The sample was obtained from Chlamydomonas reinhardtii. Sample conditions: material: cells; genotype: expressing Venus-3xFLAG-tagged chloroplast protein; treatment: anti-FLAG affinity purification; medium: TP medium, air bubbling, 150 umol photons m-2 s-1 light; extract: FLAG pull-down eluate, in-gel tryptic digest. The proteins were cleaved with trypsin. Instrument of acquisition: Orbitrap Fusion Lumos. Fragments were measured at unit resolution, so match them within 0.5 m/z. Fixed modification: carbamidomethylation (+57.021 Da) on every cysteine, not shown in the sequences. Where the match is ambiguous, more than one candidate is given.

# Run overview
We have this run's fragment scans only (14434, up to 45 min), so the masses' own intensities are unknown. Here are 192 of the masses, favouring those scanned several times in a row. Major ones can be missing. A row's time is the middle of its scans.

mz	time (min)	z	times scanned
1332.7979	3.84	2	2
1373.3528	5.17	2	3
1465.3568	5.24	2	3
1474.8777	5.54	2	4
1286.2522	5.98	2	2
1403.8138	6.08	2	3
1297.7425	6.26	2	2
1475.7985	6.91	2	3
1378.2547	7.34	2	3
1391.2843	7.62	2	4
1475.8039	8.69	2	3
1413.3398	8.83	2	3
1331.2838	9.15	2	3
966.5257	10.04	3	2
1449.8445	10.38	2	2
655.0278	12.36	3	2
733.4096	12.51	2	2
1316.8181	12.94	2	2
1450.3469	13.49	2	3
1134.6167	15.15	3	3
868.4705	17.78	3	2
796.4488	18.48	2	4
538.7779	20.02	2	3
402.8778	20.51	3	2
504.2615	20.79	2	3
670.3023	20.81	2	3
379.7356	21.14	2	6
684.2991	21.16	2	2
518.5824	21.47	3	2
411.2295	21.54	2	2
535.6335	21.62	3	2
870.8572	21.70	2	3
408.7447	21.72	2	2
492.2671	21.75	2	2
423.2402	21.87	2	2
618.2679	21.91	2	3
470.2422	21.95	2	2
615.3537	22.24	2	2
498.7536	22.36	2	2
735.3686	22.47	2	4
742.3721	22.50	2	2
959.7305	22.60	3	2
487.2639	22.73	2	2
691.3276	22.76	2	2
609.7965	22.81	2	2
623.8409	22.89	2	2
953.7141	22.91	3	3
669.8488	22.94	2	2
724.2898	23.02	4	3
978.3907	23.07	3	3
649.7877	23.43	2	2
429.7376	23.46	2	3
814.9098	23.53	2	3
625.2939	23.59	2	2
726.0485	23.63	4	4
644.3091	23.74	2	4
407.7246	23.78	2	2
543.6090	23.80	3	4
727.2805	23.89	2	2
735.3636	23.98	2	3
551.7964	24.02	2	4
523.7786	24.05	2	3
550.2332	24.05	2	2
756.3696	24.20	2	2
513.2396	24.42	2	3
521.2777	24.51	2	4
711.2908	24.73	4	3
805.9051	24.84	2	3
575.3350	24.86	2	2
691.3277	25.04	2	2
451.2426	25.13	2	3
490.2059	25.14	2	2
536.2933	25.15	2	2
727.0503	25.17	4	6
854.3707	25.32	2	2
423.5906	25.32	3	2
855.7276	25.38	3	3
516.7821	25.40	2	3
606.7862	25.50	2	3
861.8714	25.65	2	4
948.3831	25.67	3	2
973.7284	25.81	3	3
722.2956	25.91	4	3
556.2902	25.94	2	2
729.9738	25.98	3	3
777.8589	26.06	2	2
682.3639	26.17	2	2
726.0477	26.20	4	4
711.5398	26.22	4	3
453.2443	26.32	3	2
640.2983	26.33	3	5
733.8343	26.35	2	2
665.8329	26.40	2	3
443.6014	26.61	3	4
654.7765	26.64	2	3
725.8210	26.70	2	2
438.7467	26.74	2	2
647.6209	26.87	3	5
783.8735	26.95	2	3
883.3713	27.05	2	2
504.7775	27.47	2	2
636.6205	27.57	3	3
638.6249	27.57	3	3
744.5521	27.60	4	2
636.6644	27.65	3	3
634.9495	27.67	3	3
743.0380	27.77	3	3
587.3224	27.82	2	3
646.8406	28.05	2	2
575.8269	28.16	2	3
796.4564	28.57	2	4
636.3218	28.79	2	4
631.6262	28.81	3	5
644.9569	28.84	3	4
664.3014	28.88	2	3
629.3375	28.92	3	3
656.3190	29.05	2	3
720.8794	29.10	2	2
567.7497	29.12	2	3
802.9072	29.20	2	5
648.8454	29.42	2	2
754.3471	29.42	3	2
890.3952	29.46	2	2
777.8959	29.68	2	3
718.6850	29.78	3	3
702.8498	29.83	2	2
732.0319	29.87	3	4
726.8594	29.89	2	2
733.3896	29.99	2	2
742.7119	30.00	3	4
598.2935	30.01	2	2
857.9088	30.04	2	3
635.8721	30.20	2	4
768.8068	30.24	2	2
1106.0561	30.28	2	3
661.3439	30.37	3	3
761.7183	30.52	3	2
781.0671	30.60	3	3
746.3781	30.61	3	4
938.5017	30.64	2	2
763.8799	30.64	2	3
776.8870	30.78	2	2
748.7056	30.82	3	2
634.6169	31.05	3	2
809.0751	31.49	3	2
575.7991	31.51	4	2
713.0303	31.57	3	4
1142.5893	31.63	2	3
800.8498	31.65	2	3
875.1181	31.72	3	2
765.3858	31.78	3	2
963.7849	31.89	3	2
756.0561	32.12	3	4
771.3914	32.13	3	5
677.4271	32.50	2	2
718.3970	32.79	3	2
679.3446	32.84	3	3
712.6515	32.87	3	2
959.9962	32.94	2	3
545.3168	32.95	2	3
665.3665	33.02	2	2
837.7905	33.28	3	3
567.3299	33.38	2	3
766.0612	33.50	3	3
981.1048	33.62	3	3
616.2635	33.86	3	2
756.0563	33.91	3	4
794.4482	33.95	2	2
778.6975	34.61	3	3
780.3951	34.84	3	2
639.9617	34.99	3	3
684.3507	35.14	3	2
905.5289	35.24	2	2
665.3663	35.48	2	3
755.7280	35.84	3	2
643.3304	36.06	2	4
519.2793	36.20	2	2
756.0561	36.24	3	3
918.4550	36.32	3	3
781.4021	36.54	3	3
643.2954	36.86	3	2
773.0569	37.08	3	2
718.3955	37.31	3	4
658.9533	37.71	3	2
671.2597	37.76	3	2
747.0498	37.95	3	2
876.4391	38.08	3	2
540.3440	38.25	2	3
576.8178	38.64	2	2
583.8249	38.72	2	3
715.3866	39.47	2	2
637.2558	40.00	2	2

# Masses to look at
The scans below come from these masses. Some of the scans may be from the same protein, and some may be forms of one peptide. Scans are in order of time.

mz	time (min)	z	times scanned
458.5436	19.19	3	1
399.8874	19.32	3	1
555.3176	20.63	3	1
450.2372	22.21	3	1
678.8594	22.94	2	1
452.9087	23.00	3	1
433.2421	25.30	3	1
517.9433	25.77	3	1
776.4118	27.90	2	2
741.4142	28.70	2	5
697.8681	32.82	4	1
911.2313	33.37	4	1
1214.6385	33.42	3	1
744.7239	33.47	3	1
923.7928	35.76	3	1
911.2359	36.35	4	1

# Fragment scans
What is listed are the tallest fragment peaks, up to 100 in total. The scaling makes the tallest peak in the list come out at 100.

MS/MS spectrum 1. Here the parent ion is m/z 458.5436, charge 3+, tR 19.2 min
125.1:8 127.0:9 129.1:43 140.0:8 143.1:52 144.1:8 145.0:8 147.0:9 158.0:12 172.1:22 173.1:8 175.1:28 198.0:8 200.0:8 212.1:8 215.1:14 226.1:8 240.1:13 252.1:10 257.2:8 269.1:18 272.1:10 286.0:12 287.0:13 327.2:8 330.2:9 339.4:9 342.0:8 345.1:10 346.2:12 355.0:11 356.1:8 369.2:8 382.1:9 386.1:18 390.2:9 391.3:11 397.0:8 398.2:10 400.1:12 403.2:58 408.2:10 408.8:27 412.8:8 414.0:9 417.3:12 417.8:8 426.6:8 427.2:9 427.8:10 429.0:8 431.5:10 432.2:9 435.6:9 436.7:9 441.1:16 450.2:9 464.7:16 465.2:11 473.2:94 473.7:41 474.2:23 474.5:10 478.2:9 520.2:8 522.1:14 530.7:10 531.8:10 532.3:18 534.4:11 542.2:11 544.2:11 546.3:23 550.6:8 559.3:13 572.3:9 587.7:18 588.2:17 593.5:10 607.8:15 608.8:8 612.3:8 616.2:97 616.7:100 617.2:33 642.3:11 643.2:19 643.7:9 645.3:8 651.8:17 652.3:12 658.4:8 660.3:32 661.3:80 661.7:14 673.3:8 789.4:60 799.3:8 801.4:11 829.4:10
Rank 1: AAGGGDERQEGGGGR
ID confidence: 99%
Peak labels:
  125.1 b2-H2O+
  143.1 b2+
  172.1 a3+
  175.1 y1+
  200.0 b3+
  215.1 y2-NH3+ or b6++
  257.2 b4+
  346.2 y4+
  403.2 y5+
  408.8 y8++
  473.2 y9++
  532.3 y6+
  559.3 y11++
  616.7 y13++
  651.8 y14++
  660.3 y7+

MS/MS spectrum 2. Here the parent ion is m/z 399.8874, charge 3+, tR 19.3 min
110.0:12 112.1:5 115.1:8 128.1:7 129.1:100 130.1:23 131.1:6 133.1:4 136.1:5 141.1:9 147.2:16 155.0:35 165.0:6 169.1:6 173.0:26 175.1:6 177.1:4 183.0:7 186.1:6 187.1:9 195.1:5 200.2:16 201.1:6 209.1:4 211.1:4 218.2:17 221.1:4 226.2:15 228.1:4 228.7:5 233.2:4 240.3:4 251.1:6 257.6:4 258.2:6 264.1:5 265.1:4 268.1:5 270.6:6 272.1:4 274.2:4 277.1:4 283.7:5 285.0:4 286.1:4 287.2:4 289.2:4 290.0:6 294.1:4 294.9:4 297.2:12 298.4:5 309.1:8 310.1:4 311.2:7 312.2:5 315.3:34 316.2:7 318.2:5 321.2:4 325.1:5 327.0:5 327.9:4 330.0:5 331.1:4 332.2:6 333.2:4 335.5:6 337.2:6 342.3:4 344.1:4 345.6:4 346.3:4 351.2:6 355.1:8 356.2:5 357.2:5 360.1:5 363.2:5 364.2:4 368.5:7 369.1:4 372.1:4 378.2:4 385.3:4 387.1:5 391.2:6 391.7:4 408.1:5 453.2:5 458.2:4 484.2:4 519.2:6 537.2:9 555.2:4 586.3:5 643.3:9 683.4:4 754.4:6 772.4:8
Rank 1: EAPKEEAKPAK
ID confidence: 99%
Peak labels:
  129.1 y1-H2O+
  147.2 y1+
  173.0 a2+
  200.2 y2-H2O+
  218.2 y2+
  297.2 y3-H2O+
  315.3 y3+
  537.2 b5-H2O+
  555.2 b5+
  643.3 y6+
  772.4 y7+

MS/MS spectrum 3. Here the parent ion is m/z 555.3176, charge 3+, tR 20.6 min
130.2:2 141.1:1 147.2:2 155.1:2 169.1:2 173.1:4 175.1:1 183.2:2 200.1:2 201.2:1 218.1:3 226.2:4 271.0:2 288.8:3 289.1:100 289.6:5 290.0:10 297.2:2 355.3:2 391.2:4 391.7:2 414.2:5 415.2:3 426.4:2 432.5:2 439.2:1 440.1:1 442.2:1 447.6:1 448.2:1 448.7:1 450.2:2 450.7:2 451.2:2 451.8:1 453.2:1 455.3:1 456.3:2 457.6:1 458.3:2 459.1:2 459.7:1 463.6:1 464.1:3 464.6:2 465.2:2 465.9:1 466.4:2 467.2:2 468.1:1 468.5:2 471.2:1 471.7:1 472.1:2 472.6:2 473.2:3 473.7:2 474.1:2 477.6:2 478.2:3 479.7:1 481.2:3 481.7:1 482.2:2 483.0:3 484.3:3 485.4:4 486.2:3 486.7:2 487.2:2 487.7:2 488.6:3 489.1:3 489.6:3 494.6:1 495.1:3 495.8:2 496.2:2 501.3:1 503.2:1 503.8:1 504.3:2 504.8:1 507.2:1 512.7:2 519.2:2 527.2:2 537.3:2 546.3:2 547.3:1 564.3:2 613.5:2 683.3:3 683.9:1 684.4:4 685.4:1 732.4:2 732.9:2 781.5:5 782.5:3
Compared with scan 2, this peptide measures about 466.29 Da heavier. Shared peaks include scan 2's y1+ and y2+. Moved by the same mass: scan 2's y3+ to 781.5 (y8+ here).
Rank 1: EAPKEEAKPAKAPVAK
ID confidence: 90%
Peak labels:
  147.2 y1+
  173.1 a2+
  218.1 y2+
  414.2 y4+
  485.4 y5+
  537.3 b5-H2O+
  781.5 y8+
  782.5 y8+ iso1

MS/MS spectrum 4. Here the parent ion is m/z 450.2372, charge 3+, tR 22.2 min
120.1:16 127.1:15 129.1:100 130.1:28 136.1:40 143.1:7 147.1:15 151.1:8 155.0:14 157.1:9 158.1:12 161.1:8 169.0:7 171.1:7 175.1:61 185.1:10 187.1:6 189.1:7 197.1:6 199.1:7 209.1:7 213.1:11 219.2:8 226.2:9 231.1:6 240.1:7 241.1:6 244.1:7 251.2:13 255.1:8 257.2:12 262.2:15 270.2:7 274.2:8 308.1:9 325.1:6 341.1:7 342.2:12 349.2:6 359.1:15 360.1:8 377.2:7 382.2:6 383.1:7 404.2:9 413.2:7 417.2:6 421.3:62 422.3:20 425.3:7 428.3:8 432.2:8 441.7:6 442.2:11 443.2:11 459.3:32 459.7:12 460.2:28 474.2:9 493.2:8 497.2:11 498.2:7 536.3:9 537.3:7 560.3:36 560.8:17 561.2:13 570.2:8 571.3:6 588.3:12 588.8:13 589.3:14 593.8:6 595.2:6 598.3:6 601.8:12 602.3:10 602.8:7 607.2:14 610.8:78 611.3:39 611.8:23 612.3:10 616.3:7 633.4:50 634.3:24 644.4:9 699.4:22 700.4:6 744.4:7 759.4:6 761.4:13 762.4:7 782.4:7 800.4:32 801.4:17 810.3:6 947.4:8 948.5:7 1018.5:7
Rank 1: KTSDRQPDFVR
ID confidence: 99%
Peak labels:
  120.1 immonium F
  157.1 y1-H2O+
  158.1 y1-NH3+
  175.1 y1+
  213.1 b2-NH3+
  257.2 y2-NH3+
  274.2 y2+
  404.2 y3-NH3+ or a4+
  421.3 y3+
  422.3 y3+ iso1
  432.2 b4+
  459.3 y7++
  536.3 y4+
  560.3 y9++
  588.3 b5+ or b10++
  610.8 y10++
  633.4 y5+
  634.3 y5+ iso1
  761.4 y6+
  762.4 y6+ iso1

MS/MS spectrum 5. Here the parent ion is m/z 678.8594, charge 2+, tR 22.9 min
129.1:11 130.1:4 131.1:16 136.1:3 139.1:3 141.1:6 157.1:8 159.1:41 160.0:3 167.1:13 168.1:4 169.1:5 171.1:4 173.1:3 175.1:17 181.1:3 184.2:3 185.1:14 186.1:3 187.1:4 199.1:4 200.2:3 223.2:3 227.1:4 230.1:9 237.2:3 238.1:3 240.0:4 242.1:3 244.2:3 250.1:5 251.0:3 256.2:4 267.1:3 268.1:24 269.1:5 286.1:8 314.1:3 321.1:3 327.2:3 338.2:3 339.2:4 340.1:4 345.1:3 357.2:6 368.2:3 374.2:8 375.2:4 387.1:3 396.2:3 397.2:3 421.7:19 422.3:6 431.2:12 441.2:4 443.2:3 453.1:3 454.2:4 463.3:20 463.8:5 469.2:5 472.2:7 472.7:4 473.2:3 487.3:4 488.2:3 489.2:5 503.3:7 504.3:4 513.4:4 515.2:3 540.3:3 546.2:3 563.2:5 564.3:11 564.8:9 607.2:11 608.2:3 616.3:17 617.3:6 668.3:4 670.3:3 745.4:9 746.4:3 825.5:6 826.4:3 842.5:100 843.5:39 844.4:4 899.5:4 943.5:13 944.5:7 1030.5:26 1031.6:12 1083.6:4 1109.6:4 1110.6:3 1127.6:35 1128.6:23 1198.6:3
Rank 1: SAAPSTPELEAKR
ID confidence: 99%
Peak labels:
  131.1 a2+
  141.1 b2-H2O+
  157.1 y1-H2O+
  159.1 b2+
  175.1 y1+
  230.1 b3+
  286.1 y2-NH3+
  327.2 b4+
  374.2 y3+
  396.2 b5-H2O+
  421.7 y7++
  463.3 y8-H2O++
  487.3 a6+
  503.3 y4+
  515.2 b6+
  564.3 y10++
  616.3 y5+
  617.3 y5+ iso1
  745.4 y6+
  746.4 y6+ iso1
  825.5 y7-NH3+
  842.5 y7+
  843.5 y7+ iso1
  943.5 y8+
  944.5 y8+ iso1
  1030.5 y9+
  1031.6 y9+ iso1
  1109.6 y10-H2O+
  1127.6 y10+
  1128.6 y10+ iso1
  1198.6 y11+

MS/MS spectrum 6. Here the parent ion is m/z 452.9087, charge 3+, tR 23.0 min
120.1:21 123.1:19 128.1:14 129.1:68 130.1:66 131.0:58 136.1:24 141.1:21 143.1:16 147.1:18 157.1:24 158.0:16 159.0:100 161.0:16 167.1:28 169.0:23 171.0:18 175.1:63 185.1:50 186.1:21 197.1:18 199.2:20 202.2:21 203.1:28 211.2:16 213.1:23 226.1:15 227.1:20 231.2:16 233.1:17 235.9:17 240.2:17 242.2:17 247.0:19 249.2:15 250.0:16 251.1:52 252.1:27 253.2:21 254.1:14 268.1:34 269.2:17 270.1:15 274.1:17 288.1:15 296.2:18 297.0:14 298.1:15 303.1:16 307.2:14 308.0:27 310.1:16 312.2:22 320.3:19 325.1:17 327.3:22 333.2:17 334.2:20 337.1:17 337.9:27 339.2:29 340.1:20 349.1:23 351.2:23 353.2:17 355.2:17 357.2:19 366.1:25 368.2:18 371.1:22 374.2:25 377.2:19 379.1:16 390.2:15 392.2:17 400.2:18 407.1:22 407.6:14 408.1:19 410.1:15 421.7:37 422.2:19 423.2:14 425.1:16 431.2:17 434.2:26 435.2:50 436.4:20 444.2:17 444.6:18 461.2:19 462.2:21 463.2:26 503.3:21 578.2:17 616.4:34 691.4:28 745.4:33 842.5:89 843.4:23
The same neutral mass as scan 5, in a different charge state and at about the same time. Shared peaks include scan 5's b2+, y1+, y3+, y4+, y5+, y6+, y7+ and y7++.
Rank 1: SAAPSTPELEAKR
ID confidence: 99%
Peak labels:
  141.1 b2-H2O+
  157.1 y1-H2O+
  159.0 b2+
  175.1 y1+
  202.2 a3+
  357.2 y3-NH3+
  374.2 y3+
  421.7 y7++
  503.3 y4+
  616.4 y5+
  745.4 y6+
  842.5 y7+
  843.4 y7+ iso1

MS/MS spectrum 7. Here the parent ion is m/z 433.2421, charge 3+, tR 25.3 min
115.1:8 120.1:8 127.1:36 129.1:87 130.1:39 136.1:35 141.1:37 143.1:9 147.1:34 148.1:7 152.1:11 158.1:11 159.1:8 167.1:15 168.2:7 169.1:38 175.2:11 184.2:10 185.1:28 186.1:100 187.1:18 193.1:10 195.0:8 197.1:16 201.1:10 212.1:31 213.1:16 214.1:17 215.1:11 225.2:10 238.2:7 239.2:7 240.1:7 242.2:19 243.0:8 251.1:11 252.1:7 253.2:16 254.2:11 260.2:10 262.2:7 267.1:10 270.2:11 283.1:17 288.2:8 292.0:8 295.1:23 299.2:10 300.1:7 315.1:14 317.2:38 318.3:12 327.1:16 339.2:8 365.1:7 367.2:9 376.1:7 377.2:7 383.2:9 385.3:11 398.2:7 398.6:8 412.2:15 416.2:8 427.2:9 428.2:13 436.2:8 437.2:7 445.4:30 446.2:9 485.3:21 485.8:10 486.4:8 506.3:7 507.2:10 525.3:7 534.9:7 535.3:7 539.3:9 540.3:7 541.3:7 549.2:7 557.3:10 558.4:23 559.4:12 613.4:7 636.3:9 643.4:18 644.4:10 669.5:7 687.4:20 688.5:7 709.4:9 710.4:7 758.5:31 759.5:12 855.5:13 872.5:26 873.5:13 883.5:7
Rank 1: NVDPNAELKGLK
ID confidence: 99%
Peak labels:
  129.1 y1-H2O+
  147.1 y1+
  186.1 a2+
  197.1 b2-NH3+
  214.1 b2+
  242.2 y2-H2O+
  260.2 y2+
  317.2 y3+
  398.2 a4+
  445.4 y4+
  446.2 y4+ iso1
  485.3 y9++
  558.4 y5+
  669.5 y6-H2O+
  687.4 y6+
  688.5 y6+ iso1
  758.5 y7+
  759.5 y7+ iso1
  872.5 y8+
  873.5 y8+ iso1

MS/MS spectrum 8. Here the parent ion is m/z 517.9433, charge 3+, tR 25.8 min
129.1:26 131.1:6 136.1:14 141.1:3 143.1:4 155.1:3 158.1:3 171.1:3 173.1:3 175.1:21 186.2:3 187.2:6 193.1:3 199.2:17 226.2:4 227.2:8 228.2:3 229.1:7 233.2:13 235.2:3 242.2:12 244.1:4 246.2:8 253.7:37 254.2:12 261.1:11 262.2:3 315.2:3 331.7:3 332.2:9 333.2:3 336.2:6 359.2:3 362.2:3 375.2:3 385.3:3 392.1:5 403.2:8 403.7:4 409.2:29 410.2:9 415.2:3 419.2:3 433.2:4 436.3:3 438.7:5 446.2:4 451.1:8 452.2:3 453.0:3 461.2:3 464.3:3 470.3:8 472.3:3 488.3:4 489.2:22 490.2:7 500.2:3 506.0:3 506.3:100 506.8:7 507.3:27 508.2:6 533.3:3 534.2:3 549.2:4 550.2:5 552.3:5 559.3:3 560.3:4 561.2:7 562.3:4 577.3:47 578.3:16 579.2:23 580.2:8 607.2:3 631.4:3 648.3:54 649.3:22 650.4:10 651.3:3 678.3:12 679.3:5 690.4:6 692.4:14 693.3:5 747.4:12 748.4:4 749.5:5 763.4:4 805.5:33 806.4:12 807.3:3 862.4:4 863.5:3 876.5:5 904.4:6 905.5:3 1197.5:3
Rank 1: ILKDGYDVAAPYAR
ID confidence: 99%
Peak labels:
  136.1 immonium Y
  158.1 y1-NH3+
  175.1 y1+
  199.2 a2+
  227.2 b2+
  229.1 y2-NH3+
  246.2 y2+
  253.7 y4++
  403.2 b7++
  409.2 y3+
  410.2 y3+ iso1
  470.3 b4+
  489.2 y4-NH3+
  490.2 y4-NH3+ iso1
  506.3 y4+
  559.3 y5-H2O+
  577.3 y5+
  578.3 y5+ iso1
  648.3 y6+
  649.3 y6+ iso1
  690.4 b6+
  747.4 y7+
  748.4 y7+ iso1
  805.5 b7+
  806.4 b7+ iso1
  862.4 y8+
  904.4 b8+
  905.5 b8+ iso1
  1197.5 y11+

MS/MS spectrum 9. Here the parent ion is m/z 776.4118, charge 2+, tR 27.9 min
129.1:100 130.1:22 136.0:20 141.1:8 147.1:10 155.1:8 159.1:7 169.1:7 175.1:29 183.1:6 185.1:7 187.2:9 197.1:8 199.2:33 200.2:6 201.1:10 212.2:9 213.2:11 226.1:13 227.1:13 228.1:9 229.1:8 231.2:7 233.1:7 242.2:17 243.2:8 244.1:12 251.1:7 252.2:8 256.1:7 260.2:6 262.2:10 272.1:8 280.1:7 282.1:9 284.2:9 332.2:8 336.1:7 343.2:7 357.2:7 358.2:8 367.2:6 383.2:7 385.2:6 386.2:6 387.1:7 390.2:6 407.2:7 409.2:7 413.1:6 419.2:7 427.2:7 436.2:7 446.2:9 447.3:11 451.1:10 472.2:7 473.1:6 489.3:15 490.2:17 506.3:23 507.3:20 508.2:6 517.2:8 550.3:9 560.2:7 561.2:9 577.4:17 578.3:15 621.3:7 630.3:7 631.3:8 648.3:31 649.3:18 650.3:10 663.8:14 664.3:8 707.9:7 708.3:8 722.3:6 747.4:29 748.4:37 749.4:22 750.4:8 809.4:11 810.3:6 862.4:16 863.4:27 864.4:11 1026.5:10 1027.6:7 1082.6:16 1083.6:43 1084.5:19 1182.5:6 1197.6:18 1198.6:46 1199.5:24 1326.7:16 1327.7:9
The same neutral mass as scan 8, in a different charge state, but 2 min later. Shared peaks include that scan's y1+, y3+, y4+, y5+, y6+, y7+, y8+ and y11+.
Rank 1: ILKDGYDVAAPYAR
ID confidence: 99%
Peak labels:
  136.0 immonium Y
  175.1 y1+
  199.2 a2+
  409.2 y3+
  489.3 y4-NH3+
  506.3 y4+
  560.2 y5-NH3+
  577.4 y5+
  630.3 y6-H2O+
  631.3 y6-NH3+
  648.3 y6+
  747.4 y7+
  862.4 y8+
  1082.6 y10+
  1197.6 y11+

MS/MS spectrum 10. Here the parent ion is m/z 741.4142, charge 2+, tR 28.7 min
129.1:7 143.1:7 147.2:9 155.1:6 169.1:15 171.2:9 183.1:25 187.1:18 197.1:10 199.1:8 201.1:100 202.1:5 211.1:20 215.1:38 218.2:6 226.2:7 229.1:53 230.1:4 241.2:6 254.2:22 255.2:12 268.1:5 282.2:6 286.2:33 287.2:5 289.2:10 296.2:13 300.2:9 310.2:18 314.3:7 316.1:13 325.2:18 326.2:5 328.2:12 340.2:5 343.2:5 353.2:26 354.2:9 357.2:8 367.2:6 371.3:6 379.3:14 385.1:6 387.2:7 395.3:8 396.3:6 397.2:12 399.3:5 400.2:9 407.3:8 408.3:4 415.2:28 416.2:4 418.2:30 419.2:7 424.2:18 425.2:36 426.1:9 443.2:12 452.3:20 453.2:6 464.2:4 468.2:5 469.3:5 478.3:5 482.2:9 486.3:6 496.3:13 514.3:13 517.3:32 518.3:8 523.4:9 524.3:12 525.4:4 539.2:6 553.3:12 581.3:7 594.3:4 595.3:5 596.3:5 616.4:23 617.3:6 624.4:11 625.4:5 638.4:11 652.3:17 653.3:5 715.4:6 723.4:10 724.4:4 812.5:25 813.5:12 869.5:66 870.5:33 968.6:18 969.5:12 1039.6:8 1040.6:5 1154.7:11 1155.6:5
Rank 1: EVVDAVGPVVVEAAK
ID confidence: 99%
Peak labels:
  129.1 y1-H2O+
  147.2 y1+
  201.1 a2+
  211.1 b2-H2O+
  218.2 y2+
  229.1 b2+
  289.2 y3+
  300.2 a3+
  310.2 b3-H2O+
  328.2 b3+
  400.2 y4-H2O+
  415.2 a4+
  418.2 y4+
  419.2 y4+ iso1
  425.2 b4-H2O+
  426.1 b4-H2O+ iso1
  443.2 b4+
  486.3 a5+
  496.3 b5-H2O+
  514.3 b5+
  517.3 y5+
  518.3 y5+ iso1
  595.3 b6-H2O+
  616.4 y6+
  617.3 y6+ iso1
  652.3 b7-H2O+
  653.3 b7-H2O+ iso1
  715.4 y7+
  812.5 y8+
  813.5 y8+ iso1
  869.5 y9+
  870.5 y9+ iso1
  968.6 y10+
  969.5 y10+ iso1
  1039.6 y11+
  1040.6 y11+ iso1
  1154.7 y12+
  1155.6 y12+ iso1

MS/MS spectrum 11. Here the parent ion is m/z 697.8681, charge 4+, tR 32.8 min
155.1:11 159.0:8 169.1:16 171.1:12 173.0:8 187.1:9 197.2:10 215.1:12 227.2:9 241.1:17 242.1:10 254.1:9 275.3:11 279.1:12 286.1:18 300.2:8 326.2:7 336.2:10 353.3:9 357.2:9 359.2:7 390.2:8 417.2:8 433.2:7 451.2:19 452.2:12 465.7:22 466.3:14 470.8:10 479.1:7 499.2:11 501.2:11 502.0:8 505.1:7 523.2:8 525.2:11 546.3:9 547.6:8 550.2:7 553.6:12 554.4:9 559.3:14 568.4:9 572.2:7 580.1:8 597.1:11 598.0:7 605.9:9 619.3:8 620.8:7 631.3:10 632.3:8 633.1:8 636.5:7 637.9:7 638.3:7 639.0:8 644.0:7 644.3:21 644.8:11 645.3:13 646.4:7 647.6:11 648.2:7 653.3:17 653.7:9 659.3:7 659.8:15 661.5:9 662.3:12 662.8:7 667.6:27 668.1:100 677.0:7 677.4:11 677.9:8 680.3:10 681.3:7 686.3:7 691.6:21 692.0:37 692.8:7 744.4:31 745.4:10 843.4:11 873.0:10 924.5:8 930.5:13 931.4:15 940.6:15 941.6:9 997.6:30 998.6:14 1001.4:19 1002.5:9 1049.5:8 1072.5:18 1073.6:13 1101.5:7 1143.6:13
Rank 1: DGYDVAAPYAREVVDAVGPVVVEAAKK
ID confidence: 99%
Peak labels:
  155.1 b2-H2O+
  173.0 b2+
  275.3 y2+
  336.2 b3+
  417.2 y4+
  433.2 b4-H2O+
  451.2 b4+
  546.3 y5+
  550.2 b5+
  691.6 y14++
  744.4 y7+
  745.4 y7+ iso1
  843.4 y8+
  940.6 y9+
  941.6 y9+ iso1
  997.6 y10+
  998.6 y10+ iso1
  1049.5 y20++
  1072.5 b21++

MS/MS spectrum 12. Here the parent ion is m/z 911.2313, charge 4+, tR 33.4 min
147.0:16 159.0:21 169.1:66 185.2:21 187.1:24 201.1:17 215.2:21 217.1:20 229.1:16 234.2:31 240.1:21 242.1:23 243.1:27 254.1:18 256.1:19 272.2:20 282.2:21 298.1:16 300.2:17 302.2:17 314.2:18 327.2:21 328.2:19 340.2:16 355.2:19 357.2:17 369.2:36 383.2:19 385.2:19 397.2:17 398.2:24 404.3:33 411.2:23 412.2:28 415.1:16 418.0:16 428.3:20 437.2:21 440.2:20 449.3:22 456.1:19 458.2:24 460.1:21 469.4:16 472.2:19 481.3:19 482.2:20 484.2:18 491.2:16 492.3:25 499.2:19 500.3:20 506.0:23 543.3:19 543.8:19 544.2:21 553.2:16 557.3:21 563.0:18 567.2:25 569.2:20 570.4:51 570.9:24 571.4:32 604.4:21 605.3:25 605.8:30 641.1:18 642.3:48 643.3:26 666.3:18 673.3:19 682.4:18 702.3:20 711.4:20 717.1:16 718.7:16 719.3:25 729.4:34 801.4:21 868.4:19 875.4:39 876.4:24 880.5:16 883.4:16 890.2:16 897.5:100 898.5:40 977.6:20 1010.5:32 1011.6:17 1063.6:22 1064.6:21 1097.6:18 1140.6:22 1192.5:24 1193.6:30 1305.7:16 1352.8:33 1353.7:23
Rank 1: KTVELASPALEAAAPAISN(deam)TVSDVLESTGVDLSAVSK
ID confidence: 85%
Alternative assignments: another sequence or form - 15%
Peak labels:
  147.0 y1+
  217.1 y2-NH3+
  234.2 y2+
  404.3 y4+
  440.2 b4-H2O+
  449.3 b9++
  458.2 b4+
  491.2 y5+
  506.0 b10++
  570.4 b11++
  604.4 y6+
  605.8 b12++
  642.3 b6+
  643.3 b6+ iso1
  702.3 y7-NH3+
  711.4 b7-H2O+
  719.3 y7+
  729.4 b7+
  801.4 y8-NH3+
  875.4 y9+
  876.4 y9+ iso1
  897.5 b9+
  898.5 b9+ iso1
  1010.5 b10+
  1011.6 b10+ iso1
  1063.6 y11+
  1192.5 y12+
  1193.6 b12-NH3+
  1305.7 y13+
  1352.8 b14+
  1353.7 b14+ iso1

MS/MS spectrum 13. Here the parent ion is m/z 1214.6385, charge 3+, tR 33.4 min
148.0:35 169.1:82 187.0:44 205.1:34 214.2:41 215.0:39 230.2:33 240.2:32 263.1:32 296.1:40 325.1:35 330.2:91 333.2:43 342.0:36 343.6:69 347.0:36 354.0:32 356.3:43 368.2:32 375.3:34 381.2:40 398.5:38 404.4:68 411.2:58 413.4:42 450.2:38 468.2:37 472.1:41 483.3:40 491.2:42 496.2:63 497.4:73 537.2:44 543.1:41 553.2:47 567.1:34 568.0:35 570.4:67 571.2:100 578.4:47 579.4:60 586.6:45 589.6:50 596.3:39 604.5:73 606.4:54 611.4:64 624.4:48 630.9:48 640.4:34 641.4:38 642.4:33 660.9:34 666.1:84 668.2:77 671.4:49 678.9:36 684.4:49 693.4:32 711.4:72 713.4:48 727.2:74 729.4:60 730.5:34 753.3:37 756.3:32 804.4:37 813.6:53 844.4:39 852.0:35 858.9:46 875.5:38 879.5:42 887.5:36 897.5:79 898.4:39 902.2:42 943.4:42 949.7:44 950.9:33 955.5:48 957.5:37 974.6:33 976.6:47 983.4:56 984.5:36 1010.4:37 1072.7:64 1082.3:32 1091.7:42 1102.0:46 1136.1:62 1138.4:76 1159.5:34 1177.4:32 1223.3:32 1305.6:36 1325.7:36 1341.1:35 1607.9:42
Same neutral mass as scan 12, at another charge and at about the same time. Recurring here: scan 12's b7+, b9+, y4+, y5+, y6+, y9+ and y13+.
Rank 1: KTVELASPALEAAAPAISN(deam)TVSDVLESTGVDLSAVSK
ID confidence: 85%
Alternative assignments: another sequence or form - 15%
Peak labels:
  230.2 b2+
  333.2 y3+
  404.4 y4+
  491.2 y5+
  604.5 y6+
  729.4 b7+
  730.5 b7+ iso1
  875.5 y9+
  897.5 b9+
  898.4 b9+ iso1
  976.6 y10+
  1305.6 y13+

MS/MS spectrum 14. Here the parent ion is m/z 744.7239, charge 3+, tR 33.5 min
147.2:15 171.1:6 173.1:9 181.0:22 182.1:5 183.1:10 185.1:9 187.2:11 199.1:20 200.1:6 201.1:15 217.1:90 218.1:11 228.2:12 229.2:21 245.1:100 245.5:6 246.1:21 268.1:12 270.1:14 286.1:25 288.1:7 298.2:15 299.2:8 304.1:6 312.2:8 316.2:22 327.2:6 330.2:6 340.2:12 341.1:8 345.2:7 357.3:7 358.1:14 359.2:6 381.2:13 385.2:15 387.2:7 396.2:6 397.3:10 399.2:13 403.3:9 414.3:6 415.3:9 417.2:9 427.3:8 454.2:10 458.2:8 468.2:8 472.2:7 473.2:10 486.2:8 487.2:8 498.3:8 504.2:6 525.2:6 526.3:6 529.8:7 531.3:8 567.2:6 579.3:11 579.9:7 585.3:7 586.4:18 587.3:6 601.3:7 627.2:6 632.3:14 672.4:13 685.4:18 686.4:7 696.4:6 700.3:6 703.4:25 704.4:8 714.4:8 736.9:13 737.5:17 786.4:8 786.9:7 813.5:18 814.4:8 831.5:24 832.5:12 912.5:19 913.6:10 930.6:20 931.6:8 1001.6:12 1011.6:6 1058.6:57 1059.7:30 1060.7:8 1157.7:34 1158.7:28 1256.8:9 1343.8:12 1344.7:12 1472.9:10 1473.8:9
Rank 1: DELDSTVESVVGAVKATGEVVK
ID confidence: 99%
Peak labels:
  147.2 y1+
  173.1 y3++
  217.1 a2+
  228.2 y2-H2O+
  229.2 y2-NH3+
  245.1 b2+
  246.1 y2+
  327.2 y3-H2O+
  330.2 a3+
  340.2 b3-H2O+
  345.2 y3+
  358.1 b3+
  473.2 b4+
  529.8 y11++
  531.3 y5+
  632.3 y6+
  672.4 y14++
  685.4 y7-H2O+
  703.4 y7+
  704.4 y7+ iso1
  736.9 y15++
  786.4 y16++
  813.5 y8-H2O+
  831.5 y8+
  832.5 y8+ iso1
  930.6 y9+
  931.6 y9+ iso1
  1001.6 y10+
  1058.6 y11+
  1059.7 y11+ iso1
  1157.7 y12+
  1158.7 y12+ iso1
  1256.8 y13+
  1343.8 y14+
  1344.7 y14+ iso1
  1472.9 y15+
  1473.8 y15+ iso1

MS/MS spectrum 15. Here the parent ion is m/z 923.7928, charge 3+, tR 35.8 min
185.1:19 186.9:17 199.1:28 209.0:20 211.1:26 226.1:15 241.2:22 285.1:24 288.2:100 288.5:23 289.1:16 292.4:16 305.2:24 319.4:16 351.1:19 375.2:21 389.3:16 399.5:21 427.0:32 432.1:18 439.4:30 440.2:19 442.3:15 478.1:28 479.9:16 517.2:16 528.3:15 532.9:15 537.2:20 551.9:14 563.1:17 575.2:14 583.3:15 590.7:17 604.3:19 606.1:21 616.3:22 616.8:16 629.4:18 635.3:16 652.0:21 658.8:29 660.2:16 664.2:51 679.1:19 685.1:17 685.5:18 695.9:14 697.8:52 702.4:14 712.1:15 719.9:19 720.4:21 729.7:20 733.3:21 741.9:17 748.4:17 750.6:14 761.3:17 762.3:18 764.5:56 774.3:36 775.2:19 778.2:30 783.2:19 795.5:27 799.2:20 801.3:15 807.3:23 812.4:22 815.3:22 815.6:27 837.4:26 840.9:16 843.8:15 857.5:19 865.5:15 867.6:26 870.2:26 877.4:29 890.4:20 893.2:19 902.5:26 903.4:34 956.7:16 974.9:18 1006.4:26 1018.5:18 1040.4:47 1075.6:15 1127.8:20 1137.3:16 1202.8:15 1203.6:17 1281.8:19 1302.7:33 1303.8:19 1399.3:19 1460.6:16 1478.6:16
Rank 1: GYAGDM(ox)TSAVALDTVVNDASSVLIDIR
ID confidence: 30%
Alternative assignments: GYAGDM(ox)TSAVALNTVVN(deam)DASSVLIDIR - 20%; another sequence or form - 50%
The fragments do not clearly separate these candidates.
Peak labels (top candidate):
  288.2 y2+
  629.4 y5+
  685.5 b14++
  799.2 b8+
  815.6 y7+
  865.5 y16++
  870.2 b9+
  902.5 y8+
  1040.4 b11+
  1127.8 b23++

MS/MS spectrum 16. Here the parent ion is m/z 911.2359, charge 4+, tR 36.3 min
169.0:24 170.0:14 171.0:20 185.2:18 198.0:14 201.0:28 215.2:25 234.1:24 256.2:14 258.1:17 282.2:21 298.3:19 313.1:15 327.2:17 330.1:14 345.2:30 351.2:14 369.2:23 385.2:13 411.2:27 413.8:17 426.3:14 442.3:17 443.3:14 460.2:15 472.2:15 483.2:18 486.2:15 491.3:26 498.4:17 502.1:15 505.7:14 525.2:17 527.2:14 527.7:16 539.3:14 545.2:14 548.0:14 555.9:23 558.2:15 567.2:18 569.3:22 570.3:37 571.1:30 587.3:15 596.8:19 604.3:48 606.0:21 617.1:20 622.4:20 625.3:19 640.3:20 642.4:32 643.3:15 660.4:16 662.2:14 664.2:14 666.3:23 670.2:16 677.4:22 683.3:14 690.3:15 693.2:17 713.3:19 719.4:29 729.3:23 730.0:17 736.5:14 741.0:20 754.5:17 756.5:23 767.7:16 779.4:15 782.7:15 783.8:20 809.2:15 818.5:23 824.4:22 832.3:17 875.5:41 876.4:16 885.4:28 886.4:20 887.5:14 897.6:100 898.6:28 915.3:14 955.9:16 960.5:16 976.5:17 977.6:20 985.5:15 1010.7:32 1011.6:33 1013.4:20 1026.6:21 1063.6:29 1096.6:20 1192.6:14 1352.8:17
Rank 1: KTVELASPALEAAAPAISNTVSDVLESTGVDLSAVSK with an M+1 precursor
ID confidence: 98%
Peak labels:
  234.1 y2+
  413.8 b8++
  491.3 y5+
  570.3 b11++
  604.3 y6+
  606.0 b12++
  625.3 b6-NH3+
  642.4 b6+
  643.3 b6+ iso1
  719.4 y7+
  818.5 y8+
  875.5 y9+
  876.4 y9+ iso1
  897.6 b9+
  898.6 b9+ iso1
  976.5 y10+
  1010.7 b10+
  1063.6 y11+
  1096.6 y22++
  1192.6 y12+
  1352.8 b14+

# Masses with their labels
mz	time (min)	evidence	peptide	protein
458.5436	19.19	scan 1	AAGGGDERQEGGGGR	RB38
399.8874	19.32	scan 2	EAPKEEAKPAK	Hyaluronan/mRNA-binding protein domain-containing protein (A8J087)
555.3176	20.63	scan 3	EAPKEEAKPAKAPVAK	Hyaluronan/mRNA-binding protein domain-containing protein (A8J087)
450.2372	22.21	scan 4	KTSDRQPDFVR	RB38
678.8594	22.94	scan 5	SAAPSTPELEAKR	RB38
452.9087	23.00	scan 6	SAAPSTPELEAKR	RB38
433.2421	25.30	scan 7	NVDPNAELKGLK	Hyaluronan/mRNA-binding protein domain-containing protein (A8J087)
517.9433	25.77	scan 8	ILKDGYDVAAPYAR	Rhodanese domain-containing protein (A8JGM1)
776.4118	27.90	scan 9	ILKDGYDVAAPYAR	Rhodanese domain-containing protein (A8JGM1)
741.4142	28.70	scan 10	EVVDAVGPVVVEAAK	Rhodanese domain-containing protein (A8JGM1)
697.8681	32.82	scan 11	DGYDVAAPYAREVVDAVGPVVVEAAKK	Rhodanese domain-containing protein (A8JGM1)
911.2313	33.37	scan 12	KTVELASPALEAAAPAISN(deam)TVSDVLESTGVDLSAVSK	Rhodanese domain-containing protein (A8JGM1)
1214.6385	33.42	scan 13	KTVELASPALEAAAPAISN(deam)TVSDVLESTGVDLSAVSK	Rhodanese domain-containing protein (A8JGM1)
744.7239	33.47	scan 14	DELDSTVESVVGAVKATGEVVK	Rhodanese domain-containing protein (A8JGM1)
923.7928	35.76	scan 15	GYAGDM(ox)TSAVALDTVVNDASSVLIDIR (only a guess)	Rhodanese domain-containing protein (A8JGM1), if the peptide is right
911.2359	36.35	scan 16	KTVELASPALEAAAPAISNTVSDVLESTGVDLSAVSK with an M+1 precursor	Rhodanese domain-containing protein (A8JGM1)

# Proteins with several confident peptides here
- Scans 1, 4, 5 and 6: 3 peptides of 38 kDa RNA-binding protein (RB38, Q6EMK7). These scans cover residues 158-168, 210-224 and 302-314 of its 382 residues.
- Scans 2, 3 and 7: 3 peptides of Hyaluronan/mRNA-binding protein domain-containing protein (CHLRE_09g393358v5, A8J087). These scans cover residues 31-46 and 221-232 of its 361 residues.
- Scans 8, 9, 10, 11, 12, 13, 14 and 16: 5 peptides of Rhodanese domain-containing protein (CHLRE_12g497300v5, A8JGM1). These scans cover residues 55-76 and 88-153 of its 378 residues. Scan 15 may belong here too.